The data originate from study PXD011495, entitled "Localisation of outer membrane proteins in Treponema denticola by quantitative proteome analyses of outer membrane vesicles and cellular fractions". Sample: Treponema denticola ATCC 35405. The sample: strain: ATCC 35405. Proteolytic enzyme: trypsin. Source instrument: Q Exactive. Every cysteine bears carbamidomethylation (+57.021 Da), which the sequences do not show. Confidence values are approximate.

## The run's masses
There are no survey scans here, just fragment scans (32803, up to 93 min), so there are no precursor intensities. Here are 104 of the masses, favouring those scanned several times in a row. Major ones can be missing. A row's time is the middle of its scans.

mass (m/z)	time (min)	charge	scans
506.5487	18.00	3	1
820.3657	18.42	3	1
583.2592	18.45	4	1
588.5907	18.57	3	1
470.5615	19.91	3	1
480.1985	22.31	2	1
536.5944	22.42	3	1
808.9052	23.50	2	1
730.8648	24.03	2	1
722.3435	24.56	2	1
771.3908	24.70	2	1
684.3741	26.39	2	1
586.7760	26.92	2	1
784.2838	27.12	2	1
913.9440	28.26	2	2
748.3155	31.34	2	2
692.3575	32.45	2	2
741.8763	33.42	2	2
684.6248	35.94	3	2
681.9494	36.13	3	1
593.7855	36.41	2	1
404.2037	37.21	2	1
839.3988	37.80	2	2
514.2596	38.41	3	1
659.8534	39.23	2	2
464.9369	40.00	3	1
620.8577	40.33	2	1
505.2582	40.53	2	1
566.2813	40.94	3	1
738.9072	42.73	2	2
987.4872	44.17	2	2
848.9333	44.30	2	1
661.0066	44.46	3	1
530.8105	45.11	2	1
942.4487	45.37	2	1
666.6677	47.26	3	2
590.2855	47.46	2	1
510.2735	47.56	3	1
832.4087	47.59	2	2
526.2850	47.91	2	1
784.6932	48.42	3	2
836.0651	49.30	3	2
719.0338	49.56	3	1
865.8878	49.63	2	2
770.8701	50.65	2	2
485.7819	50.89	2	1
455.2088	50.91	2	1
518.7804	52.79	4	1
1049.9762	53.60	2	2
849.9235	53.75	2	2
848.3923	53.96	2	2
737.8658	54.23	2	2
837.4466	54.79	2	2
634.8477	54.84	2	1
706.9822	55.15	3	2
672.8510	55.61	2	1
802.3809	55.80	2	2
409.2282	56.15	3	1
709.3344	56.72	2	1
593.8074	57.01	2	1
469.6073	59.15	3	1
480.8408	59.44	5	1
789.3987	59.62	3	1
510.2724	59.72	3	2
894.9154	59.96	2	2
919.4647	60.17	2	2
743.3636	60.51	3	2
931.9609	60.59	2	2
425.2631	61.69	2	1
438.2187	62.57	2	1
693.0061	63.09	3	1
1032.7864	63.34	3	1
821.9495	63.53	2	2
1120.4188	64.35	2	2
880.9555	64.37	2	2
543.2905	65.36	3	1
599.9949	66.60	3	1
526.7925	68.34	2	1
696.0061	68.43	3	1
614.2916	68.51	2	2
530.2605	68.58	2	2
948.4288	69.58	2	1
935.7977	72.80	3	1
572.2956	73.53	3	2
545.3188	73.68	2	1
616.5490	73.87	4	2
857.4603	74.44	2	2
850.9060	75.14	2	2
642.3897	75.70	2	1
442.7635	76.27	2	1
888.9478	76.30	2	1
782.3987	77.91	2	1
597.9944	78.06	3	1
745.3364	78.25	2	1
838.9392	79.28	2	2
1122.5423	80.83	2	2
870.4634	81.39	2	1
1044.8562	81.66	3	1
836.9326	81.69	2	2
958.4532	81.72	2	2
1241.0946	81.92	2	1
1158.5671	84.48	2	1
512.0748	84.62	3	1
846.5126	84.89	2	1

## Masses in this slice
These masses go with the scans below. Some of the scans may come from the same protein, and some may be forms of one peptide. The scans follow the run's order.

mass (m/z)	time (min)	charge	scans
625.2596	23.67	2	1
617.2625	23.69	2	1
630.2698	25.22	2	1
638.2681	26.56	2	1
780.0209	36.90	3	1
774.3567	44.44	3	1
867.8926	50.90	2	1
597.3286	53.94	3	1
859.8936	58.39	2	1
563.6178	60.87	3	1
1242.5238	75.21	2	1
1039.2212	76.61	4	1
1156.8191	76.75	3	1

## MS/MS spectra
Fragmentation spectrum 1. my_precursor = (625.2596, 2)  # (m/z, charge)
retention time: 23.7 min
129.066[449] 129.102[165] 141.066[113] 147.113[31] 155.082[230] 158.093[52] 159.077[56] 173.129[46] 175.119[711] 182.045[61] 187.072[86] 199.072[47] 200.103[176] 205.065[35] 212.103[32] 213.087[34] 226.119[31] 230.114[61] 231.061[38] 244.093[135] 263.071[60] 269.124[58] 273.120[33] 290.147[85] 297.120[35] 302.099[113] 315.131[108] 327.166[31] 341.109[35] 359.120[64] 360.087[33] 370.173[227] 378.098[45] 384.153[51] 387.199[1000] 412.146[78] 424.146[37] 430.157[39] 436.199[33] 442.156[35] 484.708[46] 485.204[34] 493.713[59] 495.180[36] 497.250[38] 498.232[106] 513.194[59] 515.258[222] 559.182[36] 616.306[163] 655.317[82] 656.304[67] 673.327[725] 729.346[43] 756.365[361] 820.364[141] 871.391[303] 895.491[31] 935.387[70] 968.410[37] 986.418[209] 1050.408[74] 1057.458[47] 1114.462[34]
Ranked matches:
  AGADDM[Oxidation]GTQPDR | 99%
Assigned peaks:
129.066[449](b2) 129.102[165](?) 141.066[113](int GT-H2O) 147.113[31](?) 155.082[230](?) 158.093[52](y1-NH3) 159.077[56](int GT) 173.129[46](?) 175.119[711](y1) 182.045[61](?) 187.072[86](int AD) 199.072[47](?) 200.103[176](b3) 205.065[35](int M[Oxidation]G) 212.103[32](int TQ-H2O) 213.087[34](int PD) 226.119[31](int QP) 230.114[61](int TQ) 231.061[38](int DD) 244.093[135](int GAD) 263.071[60](int DM[Oxidation]) 269.124[58](?) 273.120[33](y2-NH3) 290.147[85](y2) 297.120[35](b4-H2O) 302.099[113](int ADD) 315.131[108](b4) 327.166[31](int TQP) 341.109[35](?) 359.120[64](int GADD) 360.087[33](?) 370.173[227](y3-NH3) 378.098[45](int DDM[Oxidation]) 384.153[51](?) 387.199[1000](y3) 412.146[78](b5-H2O) 424.146[37](?) 430.157[39](b5) 436.199[33](?) 442.156[35](?) 484.708[46](?) 485.204[34](?) 493.713[59](?) 495.180[36](?) 497.250[38](y4-H2O) 498.232[106](y4-NH3) 513.194[59](b6-CH4SO) 515.258[222](y4) 559.182[36](b6-H2O) 616.306[163](y5) 655.317[82](y6-H2O) 656.304[67](y6-NH3) 673.327[725](y6) 729.346[43](?) 756.365[361](y7-CH4SO) 820.364[141](y7) 871.391[303](y8-CH4SO) 895.491[31](?) 935.387[70](y8) 968.410[37](?) 986.418[209](y9-CH4SO) 1050.408[74](y9) 1057.458[47](y10-CH4SO) 1114.462[34](?)

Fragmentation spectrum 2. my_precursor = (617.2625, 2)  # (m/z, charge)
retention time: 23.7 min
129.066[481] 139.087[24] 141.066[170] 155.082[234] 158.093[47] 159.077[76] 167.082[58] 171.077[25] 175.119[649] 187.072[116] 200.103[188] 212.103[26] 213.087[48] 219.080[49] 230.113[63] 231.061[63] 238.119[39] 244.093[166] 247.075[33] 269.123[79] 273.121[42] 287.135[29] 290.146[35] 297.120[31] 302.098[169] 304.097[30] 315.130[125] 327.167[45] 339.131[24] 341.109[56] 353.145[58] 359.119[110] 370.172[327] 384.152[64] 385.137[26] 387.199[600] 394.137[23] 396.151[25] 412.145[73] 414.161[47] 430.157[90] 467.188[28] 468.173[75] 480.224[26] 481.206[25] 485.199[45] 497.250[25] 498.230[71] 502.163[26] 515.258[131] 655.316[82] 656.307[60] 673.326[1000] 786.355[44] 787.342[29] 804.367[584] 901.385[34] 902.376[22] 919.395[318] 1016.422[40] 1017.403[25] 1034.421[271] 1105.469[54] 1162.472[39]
Compared with scan 1, the neutral mass is about 15.99 Da lighter. Shared peaks include scan 1's b3, b4, b5, y1, y2, y3, y4 and y6. Moved by the same mass: scan 1's y7 to 804.367, y8 to 919.395, y9 to 1034.421.
Ranked matches:
  AGADDMGTQPDR | 99%
Assigned peaks:
129.066[481](b2) 139.087[24](?) 141.066[170](int GT-H2O) 155.082[234](?) 158.093[47](y1-NH3) 159.077[76](int GT) 167.082[58](?) 171.077[25](?) 175.119[649](y1) 187.072[116](int AD) 200.103[188](b3) 212.103[26](int TQ-H2O) 213.087[48](int PD) 219.080[49](int DM-CO) 230.113[63](int TQ) 231.061[63](int DD) 238.119[39](?) 244.093[166](int GAD) 247.075[33](int DM) 269.123[79](?) 273.121[42](y2-NH3) 287.135[29](a4) 290.146[35](y2) 297.120[31](b4-H2O) 302.098[169](int ADD) 304.097[30](int DMG) 315.130[125](b4) 327.167[45](int TQP) 339.131[24](?) 341.109[56](?) 353.145[58](?) 359.119[110](int GADD) 370.172[327](y3-NH3) 384.152[64](?) 385.137[26](?) 387.199[600](y3) 394.137[23](?) 396.151[25](?) 412.145[73](b5-H2O) 414.161[47](?) 430.157[90](b5) 467.188[28](?) 468.173[75](?) 480.224[26](?) 481.206[25](?) 485.199[45](?) 497.250[25](y4-H2O) 498.230[71](y4-NH3) 502.163[26](?) 515.258[131](y4) 655.316[82](y6-H2O) 656.307[60](?) 673.326[1000](y6) 786.355[44](y7-H2O) 787.342[29](y7-NH3) 804.367[584](y7) 901.385[34](y8-H2O) 902.376[22](y8-NH3) 919.395[318](y8) 1016.422[40](?) 1017.403[25](y9-NH3) 1034.421[271](y9) 1105.469[54](?) 1162.472[39](y11)

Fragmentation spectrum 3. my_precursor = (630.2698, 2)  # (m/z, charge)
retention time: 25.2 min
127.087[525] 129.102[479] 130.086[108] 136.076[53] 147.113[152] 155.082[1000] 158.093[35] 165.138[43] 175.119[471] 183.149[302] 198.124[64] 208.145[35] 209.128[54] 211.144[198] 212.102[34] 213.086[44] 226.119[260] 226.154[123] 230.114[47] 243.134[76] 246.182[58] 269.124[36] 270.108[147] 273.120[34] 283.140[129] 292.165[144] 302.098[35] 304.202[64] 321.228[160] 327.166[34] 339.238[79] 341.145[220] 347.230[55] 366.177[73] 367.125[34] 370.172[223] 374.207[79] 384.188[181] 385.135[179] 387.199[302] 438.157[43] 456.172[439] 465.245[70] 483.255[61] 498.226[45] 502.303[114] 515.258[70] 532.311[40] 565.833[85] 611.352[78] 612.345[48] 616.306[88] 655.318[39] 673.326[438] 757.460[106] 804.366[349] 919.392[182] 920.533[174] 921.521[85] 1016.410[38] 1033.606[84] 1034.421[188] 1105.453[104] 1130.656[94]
Relative to scan 2, the neutral mass is about 26.01 Da heavier. Recurring here: scan 2's y1, y3, y4, y6, y7, y8 and y9. Moved by the same mass: scan 2's b2 to 155.082, b3 to 226.119, b4 to 341.145, b5 to 456.172.
Ranked matches:
  [Delta:H(2)C(2)]-AGADDMGTQPDR | 90%
Assigned peaks:
127.087[525](a2) 129.102[479](?) 130.086[108](?) 136.076[53](?) 147.113[152](?) 155.082[1000](b2) 158.093[35](y1-NH3) 165.138[43](?) 175.119[471](y1) 183.149[302](?) 198.124[64](a3) 208.145[35](?) 209.128[54](?) 211.144[198](?) 212.102[34](int TQ-H2O) 213.086[44](int PD) 226.119[260](b3) 226.154[123](?) 230.114[47](int TQ) 243.134[76](?) 246.182[58](?) 269.124[36](?) 270.108[147](?) 273.120[34](y2-NH3) 283.140[129](?) 292.165[144](?) 302.098[35](int ADD) 304.202[64](?) 321.228[160](?) 327.166[34](int TQP) 339.238[79](?) 341.145[220](b4) 347.230[55](?) 366.177[73](?) 367.125[34](?) 370.172[223](y3-NH3) 374.207[79](?) 384.188[181](int GTQP) 385.135[179](?) 387.199[302](y3) 438.157[43](b5-H2O) 456.172[439](b5) 465.245[70](?) 483.255[61](?) 498.226[45](y4-NH3) 502.303[114](?) 515.258[70](y4) 532.311[40](?) 565.833[85](?) 611.352[78](?) 612.345[48](?) 616.306[88](y5) 655.318[39](y6-H2O) 673.326[438](y6) 757.460[106](?) 804.366[349](y7) 919.392[182](y8) 920.533[174](?) 921.521[85](?) 1016.410[38](y9-H2O) 1033.606[84](?) 1034.421[188](y9) 1105.453[104](y10) 1130.656[94](?)

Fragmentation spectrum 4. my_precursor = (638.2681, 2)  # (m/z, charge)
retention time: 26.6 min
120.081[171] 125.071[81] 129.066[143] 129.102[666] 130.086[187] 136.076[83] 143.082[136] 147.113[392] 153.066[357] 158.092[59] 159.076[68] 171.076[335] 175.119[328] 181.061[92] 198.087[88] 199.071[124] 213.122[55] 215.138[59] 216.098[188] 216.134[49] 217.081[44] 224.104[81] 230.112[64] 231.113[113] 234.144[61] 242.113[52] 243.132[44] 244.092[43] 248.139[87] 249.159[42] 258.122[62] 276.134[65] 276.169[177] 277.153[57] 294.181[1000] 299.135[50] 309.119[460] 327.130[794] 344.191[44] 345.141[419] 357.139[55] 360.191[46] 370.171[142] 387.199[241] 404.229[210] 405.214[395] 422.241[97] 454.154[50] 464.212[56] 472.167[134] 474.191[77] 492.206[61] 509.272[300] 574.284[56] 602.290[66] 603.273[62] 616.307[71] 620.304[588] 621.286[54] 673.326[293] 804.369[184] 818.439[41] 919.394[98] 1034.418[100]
Relative to scan 2, the neutral mass is about 42.01 Da heavier. The peaks in common include that scan's y1, y3, y6, y7, y8 and y9. Moved by the same mass: that scan's b2 to 171.076, b3 to 242.113, b4 to 357.139, b5 to 472.167.
Ranked matches:
  [Acetyl]-AGADDMGTQPDR | 75%
  other | 25%
Assigned peaks:
120.081[171](?) 125.071[81](?) 129.066[143](?) 129.102[666](?) 130.086[187](?) 136.076[83](?) 143.082[136](a2) 147.113[392](?) 153.066[357](b2-H2O) 158.092[59](y1-NH3) 159.076[68](?) 171.076[335](b2) 175.119[328](y1) 181.061[92](?) 198.087[88](?) 199.071[124](?) 213.122[55](?) 215.138[59](?) 216.098[188](?) 216.134[49](?) 217.081[44](?) 224.104[81](b3-H2O) 230.112[64](?) 231.113[113](?) 234.144[61](?) 242.113[52](b3) 243.132[44](?) 244.092[43](int GAD) 248.139[87](?) 249.159[42](?) 258.122[62](?) 276.134[65](?) 276.169[177](?) 277.153[57](?) 294.181[1000](?) 299.135[50](?) 309.119[460](?) 327.130[794](?) 344.191[44](?) 345.141[419](?) 357.139[55](b4) 360.191[46](?) 370.171[142](y3-NH3) 387.199[241](y3) 404.229[210](?) 405.214[395](?) 422.241[97](?) 454.154[50](b5-H2O) 464.212[56](?) 472.167[134](b5) 474.191[77](?) 492.206[61](?) 509.272[300](?) 574.284[56](?) 602.290[66](?) 603.273[62](?) 616.307[71](y5) 620.304[588](?) 621.286[54](?) 673.326[293](y6) 804.369[184](y7) 818.439[41](?) 919.394[98](y8) 1034.418[100](y9)

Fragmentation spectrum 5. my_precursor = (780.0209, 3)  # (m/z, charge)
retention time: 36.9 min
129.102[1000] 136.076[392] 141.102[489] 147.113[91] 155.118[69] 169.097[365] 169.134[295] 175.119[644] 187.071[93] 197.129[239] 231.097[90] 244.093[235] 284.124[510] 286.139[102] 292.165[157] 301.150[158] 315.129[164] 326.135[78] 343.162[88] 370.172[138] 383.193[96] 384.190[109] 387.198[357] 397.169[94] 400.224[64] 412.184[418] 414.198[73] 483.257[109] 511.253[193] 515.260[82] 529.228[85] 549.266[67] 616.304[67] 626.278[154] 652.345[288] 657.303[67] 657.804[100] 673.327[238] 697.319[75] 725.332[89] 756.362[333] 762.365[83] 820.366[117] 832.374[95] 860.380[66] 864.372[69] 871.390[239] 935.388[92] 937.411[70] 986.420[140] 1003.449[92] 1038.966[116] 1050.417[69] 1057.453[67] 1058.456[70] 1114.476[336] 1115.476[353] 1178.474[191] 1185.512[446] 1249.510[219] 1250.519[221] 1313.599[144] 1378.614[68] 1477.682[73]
Ranked matches:
  VPADQVDAYKAGADDM[Oxidation]GTQPDR isolated at M+2 | 99%
Assigned peaks:
129.102[1000](?) 136.076[392](imm(Y)) 141.102[489](?) 147.113[91](?) 155.118[69](?) 169.097[365](?) 169.134[295](a2) 175.119[644](y1) 187.071[93](?) 197.129[239](b2) 231.097[90](?) 244.093[235](int GAD) 284.124[510](int PAD) 286.139[102](int VDA) 292.165[157](?) 301.150[158](?) 315.129[164](int ADQ) 326.135[78](?) 343.162[88](int DQV) 370.172[138](y3-NH3) 383.193[96](b4) 384.190[109](int GTQP) 387.198[357](y3) 397.169[94](?) 400.224[64](?) 412.184[418](int PADQ) 414.198[73](int ADQV) 483.257[109](a5) 511.253[193](b5) 515.260[82](y4) 529.228[85](?) 549.266[67](?) 616.304[67](y5) 626.278[154](int PADQVD) 652.345[288](?) 657.303[67](?) 657.804[100](?) 673.327[238](y6) 697.319[75](?) 725.332[89](?) 756.362[333](y7-CH4SO) 762.365[83](?) 820.366[117](y7) 832.374[95](b16^2) 860.380[66](?) 864.372[69](?) 871.390[239](y8-CH4SO) 935.388[92](y8) 937.411[70](?) 986.420[140](y9-CH4SO) 1003.449[92](?) 1038.966[116](?) 1050.417[69](y9) 1057.453[67](y10-CH4SO) 1058.456[70](y10-CH4SO 13C) 1114.476[336](y11-CH4SO) 1115.476[353](y11-CH4SO 13C) 1178.474[191](y11) 1185.512[446](y12-CH4SO) 1249.510[219](y12) 1250.519[221](y12 13C) 1313.599[144](?) 1378.614[68](?) 1477.682[73](?)

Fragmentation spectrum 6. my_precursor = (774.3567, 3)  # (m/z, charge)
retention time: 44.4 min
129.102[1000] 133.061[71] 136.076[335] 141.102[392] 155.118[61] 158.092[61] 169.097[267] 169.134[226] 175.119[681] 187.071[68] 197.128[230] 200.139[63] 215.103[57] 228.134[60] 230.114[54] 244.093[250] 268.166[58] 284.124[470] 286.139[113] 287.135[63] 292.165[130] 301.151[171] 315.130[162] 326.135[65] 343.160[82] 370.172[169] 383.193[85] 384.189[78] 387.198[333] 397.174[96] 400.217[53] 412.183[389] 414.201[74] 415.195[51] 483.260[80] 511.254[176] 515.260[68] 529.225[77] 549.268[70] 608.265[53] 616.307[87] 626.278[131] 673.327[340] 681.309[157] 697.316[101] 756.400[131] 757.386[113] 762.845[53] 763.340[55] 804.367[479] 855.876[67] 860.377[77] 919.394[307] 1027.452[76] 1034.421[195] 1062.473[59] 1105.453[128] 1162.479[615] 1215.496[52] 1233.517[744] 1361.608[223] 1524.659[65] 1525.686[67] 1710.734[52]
Ranked matches:
  VPADQVDAYKAGADDMGTQPDR isolated at M+1 | 99%
Assigned peaks:
129.102[1000](?) 133.061[71](?) 136.076[335](imm(Y)) 141.102[392](int PA-CO) 155.118[61](?) 158.092[61](y1-NH3) 169.097[267](int PA) 169.134[226](a2) 175.119[681](y1) 187.071[68](int AD) 197.128[230](b2) 200.139[63](int KA) 215.103[57](int VD) 228.134[60](int QV) 230.114[54](int TQ) 244.093[250](int DQ) 268.166[58](b3) 284.124[470](int PAD) 286.139[113](int VDA) 287.135[63](int GTQ) 292.165[130](int YK) 301.151[171](?) 315.130[162](int ADQ) 326.135[65](?) 343.160[82](int DQV) 370.172[169](y3-NH3) 383.193[85](b4) 384.189[78](int GTQP) 387.198[333](y3) 397.174[96](?) 400.217[53](?) 412.183[389](int PADQ) 414.201[74](int ADQV) 415.195[51](?) 483.260[80](a5) 511.254[176](b5) 515.260[68](y4) 529.225[77](?) 549.268[70](?) 608.265[53](?) 616.307[87](y5) 626.278[131](int PADQVD) 673.327[340](y6) 681.309[157](y13^2) 697.316[101](?) 756.400[131](?) 757.386[113](?) 762.845[53](y14^2) 763.340[55](y14^2 13C) 804.367[479](y7) 855.876[67](y16^2) 860.377[77](?) 919.394[307](y8) 1027.452[76](?) 1034.421[195](y9) 1062.473[59](y20^2) 1105.453[128](y10) 1162.479[615](y11) 1215.496[52](y12-H2O) 1233.517[744](y12) 1361.608[223](y13) 1524.659[65](?) 1525.686[67](?) 1710.734[52](y16)

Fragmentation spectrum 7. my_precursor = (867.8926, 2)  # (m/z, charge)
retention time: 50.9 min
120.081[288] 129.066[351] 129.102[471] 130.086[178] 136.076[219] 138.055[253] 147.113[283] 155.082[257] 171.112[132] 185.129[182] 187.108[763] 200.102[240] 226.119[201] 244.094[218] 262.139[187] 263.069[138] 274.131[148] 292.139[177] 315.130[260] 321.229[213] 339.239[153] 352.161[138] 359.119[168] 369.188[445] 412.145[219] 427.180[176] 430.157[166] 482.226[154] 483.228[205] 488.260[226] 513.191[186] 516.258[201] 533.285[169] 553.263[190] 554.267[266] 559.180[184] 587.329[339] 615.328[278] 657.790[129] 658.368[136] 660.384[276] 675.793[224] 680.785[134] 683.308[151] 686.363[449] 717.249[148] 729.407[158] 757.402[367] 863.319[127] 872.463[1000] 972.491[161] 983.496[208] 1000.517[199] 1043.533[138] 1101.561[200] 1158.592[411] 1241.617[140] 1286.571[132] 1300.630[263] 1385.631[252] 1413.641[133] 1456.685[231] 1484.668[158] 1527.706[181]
Against scan 1, the neutral mass is about 485.27 Da heavier. Recurring here: that scan's b2, b3, b4 and b5. Shifted by that mass: scan 1's y1 to 660.384 (y6 here), y3 to 872.463 (y8 here), y4 to 1000.517 (y9 here), y5 to 1101.561 (y10 here), y6 to 1158.592 (y11 here).
Ranked matches:
  AGADDM[Oxidation]GTQPDRFVAAP | 99%
Assigned peaks:
120.081[288](imm(F)) 129.066[351](b2) 129.102[471](?) 130.086[178](?) 136.076[219](?) 138.055[253](?) 147.113[283](?) 155.082[257](?) 171.112[132](?) 185.129[182](?) 187.108[763](y2) 200.102[240](b3) 226.119[201](?) 244.094[218](int GAD) 262.139[187](?) 263.069[138](?) 274.131[148](?) 292.139[177](?) 315.130[260](b4) 321.229[213](?) 339.239[153](?) 352.161[138](?) 359.119[168](int GADD) 369.188[445](int PDR) 412.145[219](b5-H2O) 427.180[176](?) 430.157[166](b5) 482.226[154](?) 483.228[205](?) 488.260[226](?) 513.191[186](b6-CH4SO) 516.258[201](int PDRF) 533.285[169](?) 553.263[190](?) 554.267[266](?) 559.180[184](b6-H2O) 587.329[339](?) 615.328[278](int PDRFV) 657.790[129](?) 658.368[136](?) 660.384[276](y6) 675.793[224](?) 680.785[134](b13-H2O^2) 683.308[151](?) 686.363[449](int PDRFVA) 717.249[148](b8-H2O) 729.407[158](?) 757.402[367](y7-H2O) 863.319[127](b9) 872.463[1000](y8) 972.491[161](?) 983.496[208](y9-NH3) 1000.517[199](y9) 1043.533[138](?) 1101.561[200](y10) 1158.592[411](y11) 1241.617[140](?) 1286.571[132](?) 1300.630[263](?) 1385.631[252](?) 1413.641[133](b14-CH4SO) 1456.685[231](?) 1484.668[158](b15-CH4SO) 1527.706[181](?)

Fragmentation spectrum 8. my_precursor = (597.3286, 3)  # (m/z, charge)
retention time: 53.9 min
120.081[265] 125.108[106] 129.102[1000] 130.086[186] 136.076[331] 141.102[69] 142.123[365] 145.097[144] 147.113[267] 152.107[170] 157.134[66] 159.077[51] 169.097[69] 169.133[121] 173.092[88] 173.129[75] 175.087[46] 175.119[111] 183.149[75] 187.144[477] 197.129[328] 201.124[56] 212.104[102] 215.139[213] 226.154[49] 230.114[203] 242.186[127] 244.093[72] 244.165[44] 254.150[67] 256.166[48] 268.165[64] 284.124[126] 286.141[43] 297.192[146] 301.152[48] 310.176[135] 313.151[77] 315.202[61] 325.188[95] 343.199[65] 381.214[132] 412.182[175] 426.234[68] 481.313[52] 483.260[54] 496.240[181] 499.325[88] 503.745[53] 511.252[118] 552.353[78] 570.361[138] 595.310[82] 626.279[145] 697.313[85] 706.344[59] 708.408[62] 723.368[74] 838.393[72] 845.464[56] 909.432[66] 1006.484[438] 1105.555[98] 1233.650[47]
Ranked matches:
  LTAGTIKVPADQVDAYK | 99%
Assigned peaks:
120.081[265](?) 125.108[106](?) 129.102[1000](y1-H2O) 130.086[186](y1-NH3) 136.076[331](imm(Y)) 141.102[69](int PA-CO) 142.123[365](?) 145.097[144](int TA-CO) 147.113[267](y1) 152.107[170](?) 157.134[66](?) 159.077[51](int GT) 169.097[69](int PA) 169.133[121](?) 173.092[88](int TA) 173.129[75](?) 175.087[46](?) 175.119[111](?) 183.149[75](?) 187.144[477](a2) 197.129[328](b2-H2O) 201.124[56](?) 212.104[102](int TAG-H2O) 215.139[213](b2) 226.154[49](?) 230.114[203](int TAG) 242.186[127](int IK) 244.093[72](int DQ) 244.165[44](?) 254.150[67](?) 256.166[48](?) 268.165[64](b3-H2O) 284.124[126](int PAD) 286.141[43](int VDA) 297.192[146](?) 301.152[48](?) 310.176[135](y2) 313.151[77](?) 315.202[61](a4) 325.188[95](b4-H2O) 343.199[65](b4) 381.214[132](y3) 412.182[175](int PADQ) 426.234[68](b5-H2O) 481.313[52](?) 483.260[54](?) 496.240[181](y4) 499.325[88](?) 503.745[53](y9^2) 511.252[118](int PADQV) 552.353[78](?) 570.361[138](?) 595.310[82](y5) 626.279[145](int PADQVD) 697.313[85](?) 706.344[59](y6-NH3) 708.408[62](?) 723.368[74](y6) 838.393[72](y7) 845.464[56](?) 909.432[66](y8) 1006.484[438](y9) 1105.555[98](y10) 1233.650[47](y11)

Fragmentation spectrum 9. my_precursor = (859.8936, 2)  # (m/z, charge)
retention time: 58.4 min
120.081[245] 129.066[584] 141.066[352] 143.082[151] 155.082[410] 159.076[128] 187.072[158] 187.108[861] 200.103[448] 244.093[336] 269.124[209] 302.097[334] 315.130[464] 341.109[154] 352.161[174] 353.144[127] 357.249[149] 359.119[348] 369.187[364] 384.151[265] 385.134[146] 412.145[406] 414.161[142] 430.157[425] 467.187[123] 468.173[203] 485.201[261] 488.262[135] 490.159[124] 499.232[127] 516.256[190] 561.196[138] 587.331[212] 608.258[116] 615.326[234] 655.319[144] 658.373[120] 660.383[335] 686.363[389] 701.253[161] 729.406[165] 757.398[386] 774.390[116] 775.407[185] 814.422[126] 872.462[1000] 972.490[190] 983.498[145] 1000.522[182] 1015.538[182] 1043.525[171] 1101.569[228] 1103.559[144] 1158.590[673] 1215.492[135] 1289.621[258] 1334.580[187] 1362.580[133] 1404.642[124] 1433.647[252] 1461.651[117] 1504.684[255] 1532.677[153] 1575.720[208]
Against scan 7, this peptide measures about 16.00 Da lighter. Recurring here: that scan's b4, b5, y2, y6, y8, y9, y10 and y11.
Ranked matches:
  AGADDMGTQPDRFVAAP | 99%
Assigned peaks:
120.081[245](imm(F)) 129.066[584](b2) 141.066[352](int GT-H2O) 143.082[151](int AA) 155.082[410](?) 159.076[128](int GT) 187.072[158](int AD) 187.108[861](y2) 200.103[448](b3) 244.093[336](int GAD) 269.124[209](?) 302.097[334](int ADD) 315.130[464](b4) 341.109[154](?) 352.161[174](?) 353.144[127](?) 357.249[149](?) 359.119[348](int GADD) 369.187[364](int PDR) 384.151[265](?) 385.134[146](?) 412.145[406](b5-H2O) 414.161[142](?) 430.157[425](b5) 467.187[123](?) 468.173[203](?) 485.201[261](?) 488.262[135](?) 490.159[124](?) 499.232[127](?) 516.256[190](int PDRF) 561.196[138](b6) 587.331[212](?) 608.258[116](b12^2) 615.326[234](int PDRFV) 655.319[144](?) 658.373[120](?) 660.383[335](y6) 686.363[389](int PDRFVA) 701.253[161](b8-H2O) 729.406[165](?) 757.398[386](y7-H2O) 774.390[116](?) 775.407[185](y7) 814.422[126](?) 872.462[1000](y8) 972.490[190](?) 983.498[145](y9-NH3) 1000.522[182](y9) 1015.538[182](?) 1043.525[171](?) 1101.569[228](y10) 1103.559[144](?) 1158.590[673](y11) 1215.492[135](?) 1289.621[258](y12) 1334.580[187](a13) 1362.580[133](b13) 1404.642[124](?) 1433.647[252](a14) 1461.651[117](b14) 1504.684[255](a15) 1532.677[153](b15) 1575.720[208](?)

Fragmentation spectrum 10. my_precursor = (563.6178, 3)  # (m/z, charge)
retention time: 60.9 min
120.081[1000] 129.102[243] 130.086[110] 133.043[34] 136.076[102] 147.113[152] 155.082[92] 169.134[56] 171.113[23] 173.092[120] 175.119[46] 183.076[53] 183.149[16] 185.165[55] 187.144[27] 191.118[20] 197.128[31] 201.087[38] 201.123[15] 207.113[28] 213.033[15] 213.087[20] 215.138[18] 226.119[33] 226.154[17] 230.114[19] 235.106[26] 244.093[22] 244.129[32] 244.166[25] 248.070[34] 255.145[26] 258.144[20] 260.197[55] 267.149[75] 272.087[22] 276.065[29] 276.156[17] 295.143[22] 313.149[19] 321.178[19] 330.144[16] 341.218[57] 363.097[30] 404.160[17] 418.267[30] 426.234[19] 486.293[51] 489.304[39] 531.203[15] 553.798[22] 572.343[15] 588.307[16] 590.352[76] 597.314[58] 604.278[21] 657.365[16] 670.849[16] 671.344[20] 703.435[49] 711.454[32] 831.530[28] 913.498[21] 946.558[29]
Ranked matches:
  EAFFSCDKLTAGTIK isolated at M+1 | 99%
Assigned peaks:
120.081[1000](imm(F)) 129.102[243](y1-H2O) 130.086[110](y1-NH3) 133.043[34](imm(C(cam))) 136.076[102](?) 147.113[152](y1) 155.082[92](?) 169.134[56](?) 171.113[23](?) 173.092[120](a2) 175.119[46](?) 183.076[53](b2-H2O) 183.149[16](?) 185.165[55](?) 187.144[27](int LT-CO) 191.118[20](?) 197.128[31](int LT-H2O) 201.087[38](b2) 201.123[15](y4-NH3^2) 207.113[28](int FS-CO) 213.033[15](?) 213.087[20](?) 215.138[18](int LT) 226.119[33](?) 226.154[17](?) 230.114[19](int TAG) 235.106[26](int FS) 244.093[22](?) 244.129[32](int DK) 244.166[25](?) 248.070[34](int SC) 255.145[26](?) 258.144[20](?) 260.197[55](y2) 267.149[75](int FF-CO) 272.087[22](?) 276.065[29](int CD) 276.156[17](?) 295.143[22](int FF) 313.149[19](?) 321.178[19](?) 330.144[16](b3-H2O) 341.218[57](?) 363.097[30](int SCD) 404.160[17](int CDK) 418.267[30](y4) 426.234[19](?) 486.293[51](?) 489.304[39](y5) 531.203[15](?) 553.798[22](y10^2) 572.343[15](y6-H2O) 588.307[16](y11-H2O^2) 590.352[76](y6) 597.314[58](y11^2) 604.278[21](?) 657.365[16](?) 670.849[16](y12^2) 671.344[20](y12^2 13C) 703.435[49](y7) 711.454[32](?) 831.530[28](y8) 913.498[21](?) 946.558[29](y9)

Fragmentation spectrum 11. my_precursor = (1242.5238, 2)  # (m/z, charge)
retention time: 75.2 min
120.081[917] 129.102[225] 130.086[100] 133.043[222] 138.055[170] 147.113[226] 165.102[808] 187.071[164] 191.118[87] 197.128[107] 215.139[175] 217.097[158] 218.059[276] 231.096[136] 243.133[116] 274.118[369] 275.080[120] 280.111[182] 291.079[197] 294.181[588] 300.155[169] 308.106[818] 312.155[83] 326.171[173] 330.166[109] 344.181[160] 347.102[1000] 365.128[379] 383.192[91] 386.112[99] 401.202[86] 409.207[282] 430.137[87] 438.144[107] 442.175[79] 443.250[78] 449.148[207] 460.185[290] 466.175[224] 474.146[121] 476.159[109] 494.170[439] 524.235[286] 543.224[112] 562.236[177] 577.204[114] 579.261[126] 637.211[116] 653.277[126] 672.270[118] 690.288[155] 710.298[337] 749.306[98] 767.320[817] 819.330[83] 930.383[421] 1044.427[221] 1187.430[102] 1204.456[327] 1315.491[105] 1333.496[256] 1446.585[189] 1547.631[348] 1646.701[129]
Ranked matches:
  FCGELTEVTLECNYGGEDDFK isolated at M+1 | 99%
Assigned peaks:
120.081[917](imm(F)) 129.102[225](y1-H2O) 130.086[100](y1-NH3) 133.043[222](imm(C(cam))) 138.055[170](?) 147.113[226](y1) 165.102[808](?) 187.071[164](int GE) 191.118[87](?) 197.128[107](int LT-H2O) 215.139[175](int LT) 217.097[158](?) 218.059[276](int CG) 231.096[136](int TE) 243.133[116](int EL) 274.118[369](?) 275.080[120](int CN) 280.111[182](a2) 291.079[197](?) 294.181[588](y2) 300.155[169](int GEL) 308.106[818](b2) 312.155[83](int TEV-H2O) 326.171[173](int ELT-H2O) 330.166[109](int TEV) 344.181[160](int ELT) 347.102[1000](int CGE) 365.128[379](b3) 383.192[91](?) 386.112[99](?) 401.202[86](int GELT) 409.207[282](y3) 430.137[87](?) 438.144[107](int CNY) 442.175[79](?) 443.250[78](int LTEV) 449.148[207](?) 460.185[290](int CGEL) 466.175[224](a4) 474.146[121](?) 476.159[109](b4-H2O) 494.170[439](b4) 524.235[286](y4) 543.224[112](?) 562.236[177](?) 577.204[114](?) 579.261[126](?) 637.211[116](?) 653.277[126](y5) 672.270[118](?) 690.288[155](b6-H2O) 710.298[337](y6) 749.306[98](y7-H2O) 767.320[817](y7) 819.330[83](b7-H2O) 930.383[421](y8) 1044.427[221](y9) 1187.430[102](y10-NH3) 1204.456[327](y10) 1315.491[105](y11-H2O) 1333.496[256](y11) 1446.585[189](y12) 1547.631[348](y13) 1646.701[129](y14)

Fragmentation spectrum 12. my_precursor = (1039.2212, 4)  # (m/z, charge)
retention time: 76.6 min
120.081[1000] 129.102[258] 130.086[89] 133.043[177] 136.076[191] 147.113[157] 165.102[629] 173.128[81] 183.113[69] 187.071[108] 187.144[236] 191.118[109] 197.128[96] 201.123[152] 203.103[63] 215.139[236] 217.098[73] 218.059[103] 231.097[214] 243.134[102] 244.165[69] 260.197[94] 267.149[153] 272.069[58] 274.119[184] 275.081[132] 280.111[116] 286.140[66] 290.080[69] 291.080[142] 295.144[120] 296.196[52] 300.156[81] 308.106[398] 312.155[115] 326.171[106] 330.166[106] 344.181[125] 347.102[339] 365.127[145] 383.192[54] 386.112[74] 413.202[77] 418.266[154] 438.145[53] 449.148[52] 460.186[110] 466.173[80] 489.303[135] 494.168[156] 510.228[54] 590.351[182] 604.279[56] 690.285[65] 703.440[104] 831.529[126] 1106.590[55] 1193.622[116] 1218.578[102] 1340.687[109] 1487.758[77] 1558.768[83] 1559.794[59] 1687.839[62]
Ranked matches:
  FCGELTEVTLECNYGGEDDFKEAFFSCDKLTAGTIK isolated at M+2 | 85%
  other | 15%
Assigned peaks:
120.081[1000](imm(F)) 129.102[258](y1-H2O) 130.086[89](y1-NH3) 133.043[177](imm(C(cam))) 136.076[191](imm(Y)) 147.113[157](y1) 165.102[629](?) 173.128[81](?) 183.113[69](?) 187.071[108](int GE) 187.144[236](int LT-CO) 191.118[109](?) 197.128[96](int LT-H2O) 201.123[152](y4-NH3^2) 203.103[63](int TE-CO) 215.139[236](int LT) 217.098[73](?) 218.059[103](int CG) 231.097[214](int TE) 243.134[102](int EL) 244.165[69](?) 260.197[94](y2) 267.149[153](int FF-CO) 272.069[58](int EC-H2O) 274.119[184](?) 275.081[132](int CN) 280.111[116](a2) 286.140[66](?) 290.080[69](int EC) 291.080[142](?) 295.144[120](int FF) 296.196[52](?) 300.156[81](int GEL) 308.106[398](b2) 312.155[115](int TEV-H2O) 326.171[106](int ELT-H2O) 330.166[106](int TEV) 344.181[125](int ELT) 347.102[339](int CGE) 365.127[145](b3) 383.192[54](?) 386.112[74](?) 413.202[77](?) 418.266[154](y4) 438.145[53](int CNY) 449.148[52](?) 460.186[110](int CGEL) 466.173[80](a4) 489.303[135](y5) 494.168[156](b4) 510.228[54](?) 590.351[182](y6) 604.279[56](?) 690.285[65](b6-H2O) 703.440[104](y7) 831.529[126](y8) 1106.590[55](y10) 1193.622[116](y11) 1218.578[102](y22^2) 1340.687[109](y12) 1487.758[77](y13) 1558.768[83](?) 1559.794[59](?) 1687.839[62](y15)

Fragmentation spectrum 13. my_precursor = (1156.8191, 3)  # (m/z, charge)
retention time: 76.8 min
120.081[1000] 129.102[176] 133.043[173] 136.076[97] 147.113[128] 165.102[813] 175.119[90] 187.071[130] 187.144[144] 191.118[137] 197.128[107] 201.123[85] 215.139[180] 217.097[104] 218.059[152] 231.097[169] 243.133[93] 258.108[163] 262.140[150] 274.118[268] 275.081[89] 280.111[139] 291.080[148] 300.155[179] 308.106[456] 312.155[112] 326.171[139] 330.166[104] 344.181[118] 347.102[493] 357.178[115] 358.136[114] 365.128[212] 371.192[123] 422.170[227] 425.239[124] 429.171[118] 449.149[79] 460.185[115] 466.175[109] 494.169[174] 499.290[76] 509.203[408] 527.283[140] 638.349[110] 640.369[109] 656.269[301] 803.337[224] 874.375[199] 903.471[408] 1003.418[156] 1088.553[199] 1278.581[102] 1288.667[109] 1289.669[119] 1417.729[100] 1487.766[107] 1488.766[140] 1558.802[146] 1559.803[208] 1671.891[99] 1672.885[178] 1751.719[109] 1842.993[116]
Ranked matches:
  FCGELTEVTLECNYGGEDDFKEAFFSCDK isolated at M+1 | 90%
Assigned peaks:
120.081[1000](imm(F)) 129.102[176](y1-H2O) 133.043[173](imm(C(cam))) 136.076[97](imm(Y)) 147.113[128](y1) 165.102[813](?) 175.119[90](?) 187.071[130](?) 187.144[144](?) 191.118[137](?) 197.128[107](?) 201.123[85](?) 215.139[180](?) 217.097[104](?) 218.059[152](?) 231.097[169](?) 243.133[93](?) 258.108[163](?) 262.140[150](y2) 274.118[268](?) 275.081[89](?) 280.111[139](a2) 291.080[148](?) 300.155[179](int GEL) 308.106[456](b2) 312.155[112](int TEV-H2O) 326.171[139](int ELT-H2O) 330.166[104](int TEV) 344.181[118](int ELT) 347.102[493](int CGE) 357.178[115](?) 358.136[114](?) 365.128[212](b3) 371.192[123](?) 422.170[227](y3) 425.239[124](?) 429.171[118](?) 449.149[79](?) 460.185[115](int CGEL) 466.175[109](a4) 494.169[174](b4) 499.290[76](?) 509.203[408](y4) 527.283[140](?) 638.349[110](?) 640.369[109](?) 656.269[301](y5) 803.337[224](y6) 874.375[199](y7) 903.471[408](?) 1003.418[156](y8) 1088.553[199](?) 1278.581[102](y10) 1288.667[109](?) 1289.669[119](?) 1417.729[100](?) 1487.766[107](?) 1488.766[140](?) 1558.802[146](?) 1559.803[208](?) 1671.891[99](?) 1672.885[178](?) 1751.719[109](y15) 1842.993[116](?)

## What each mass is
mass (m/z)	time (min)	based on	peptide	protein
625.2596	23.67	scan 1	AGADDM[Oxidation]GTQPDR	Surface antigen, putative (Q73J41)
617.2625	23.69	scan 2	AGADDMGTQPDR	Surface antigen, putative (Q73J41)
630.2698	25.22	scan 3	[Delta:H(2)C(2)]-AGADDMGTQPDR	Surface antigen, putative (Q73J41)
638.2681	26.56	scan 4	[Acetyl]-AGADDMGTQPDR (uncertain)	Surface antigen, putative (Q73J41), if the peptide is right
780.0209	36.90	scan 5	VPADQVDAYKAGADDM[Oxidation]GTQPDR isolated at M+2	Surface antigen, putative (Q73J41)
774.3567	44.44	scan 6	VPADQVDAYKAGADDMGTQPDR isolated at M+1	Surface antigen, putative (Q73J41)
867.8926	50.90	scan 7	AGADDM[Oxidation]GTQPDRFVAAP	Surface antigen, putative (Q73J41)
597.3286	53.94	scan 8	LTAGTIKVPADQVDAYK	Surface antigen, putative (Q73J41)
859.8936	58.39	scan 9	AGADDMGTQPDRFVAAP	Surface antigen, putative (Q73J41)
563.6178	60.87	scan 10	EAFFSCDKLTAGTIK isolated at M+1	Surface antigen, putative (Q73J41)
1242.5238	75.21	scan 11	FCGELTEVTLECNYGGEDDFK isolated at M+1	Surface antigen, putative (Q73J41)
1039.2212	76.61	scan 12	FCGELTEVTLECNYGGEDDFKEAFFSCDKLTAGTIK isolated at M+2	Surface antigen, putative (Q73J41)
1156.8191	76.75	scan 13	FCGELTEVTLECNYGGEDDFKEAFFSCDK isolated at M+1	Surface antigen, putative (Q73J41)

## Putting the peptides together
- Scans 1, 2, 3, 5, 6, 7, 8, 9, 10, 11, 12 and 13: 8 peptides of Surface antigen, putative (TDE_2735, Q73J41). These scans cover residues 398-460 of its 460 residues. Scan 4 may belong here too.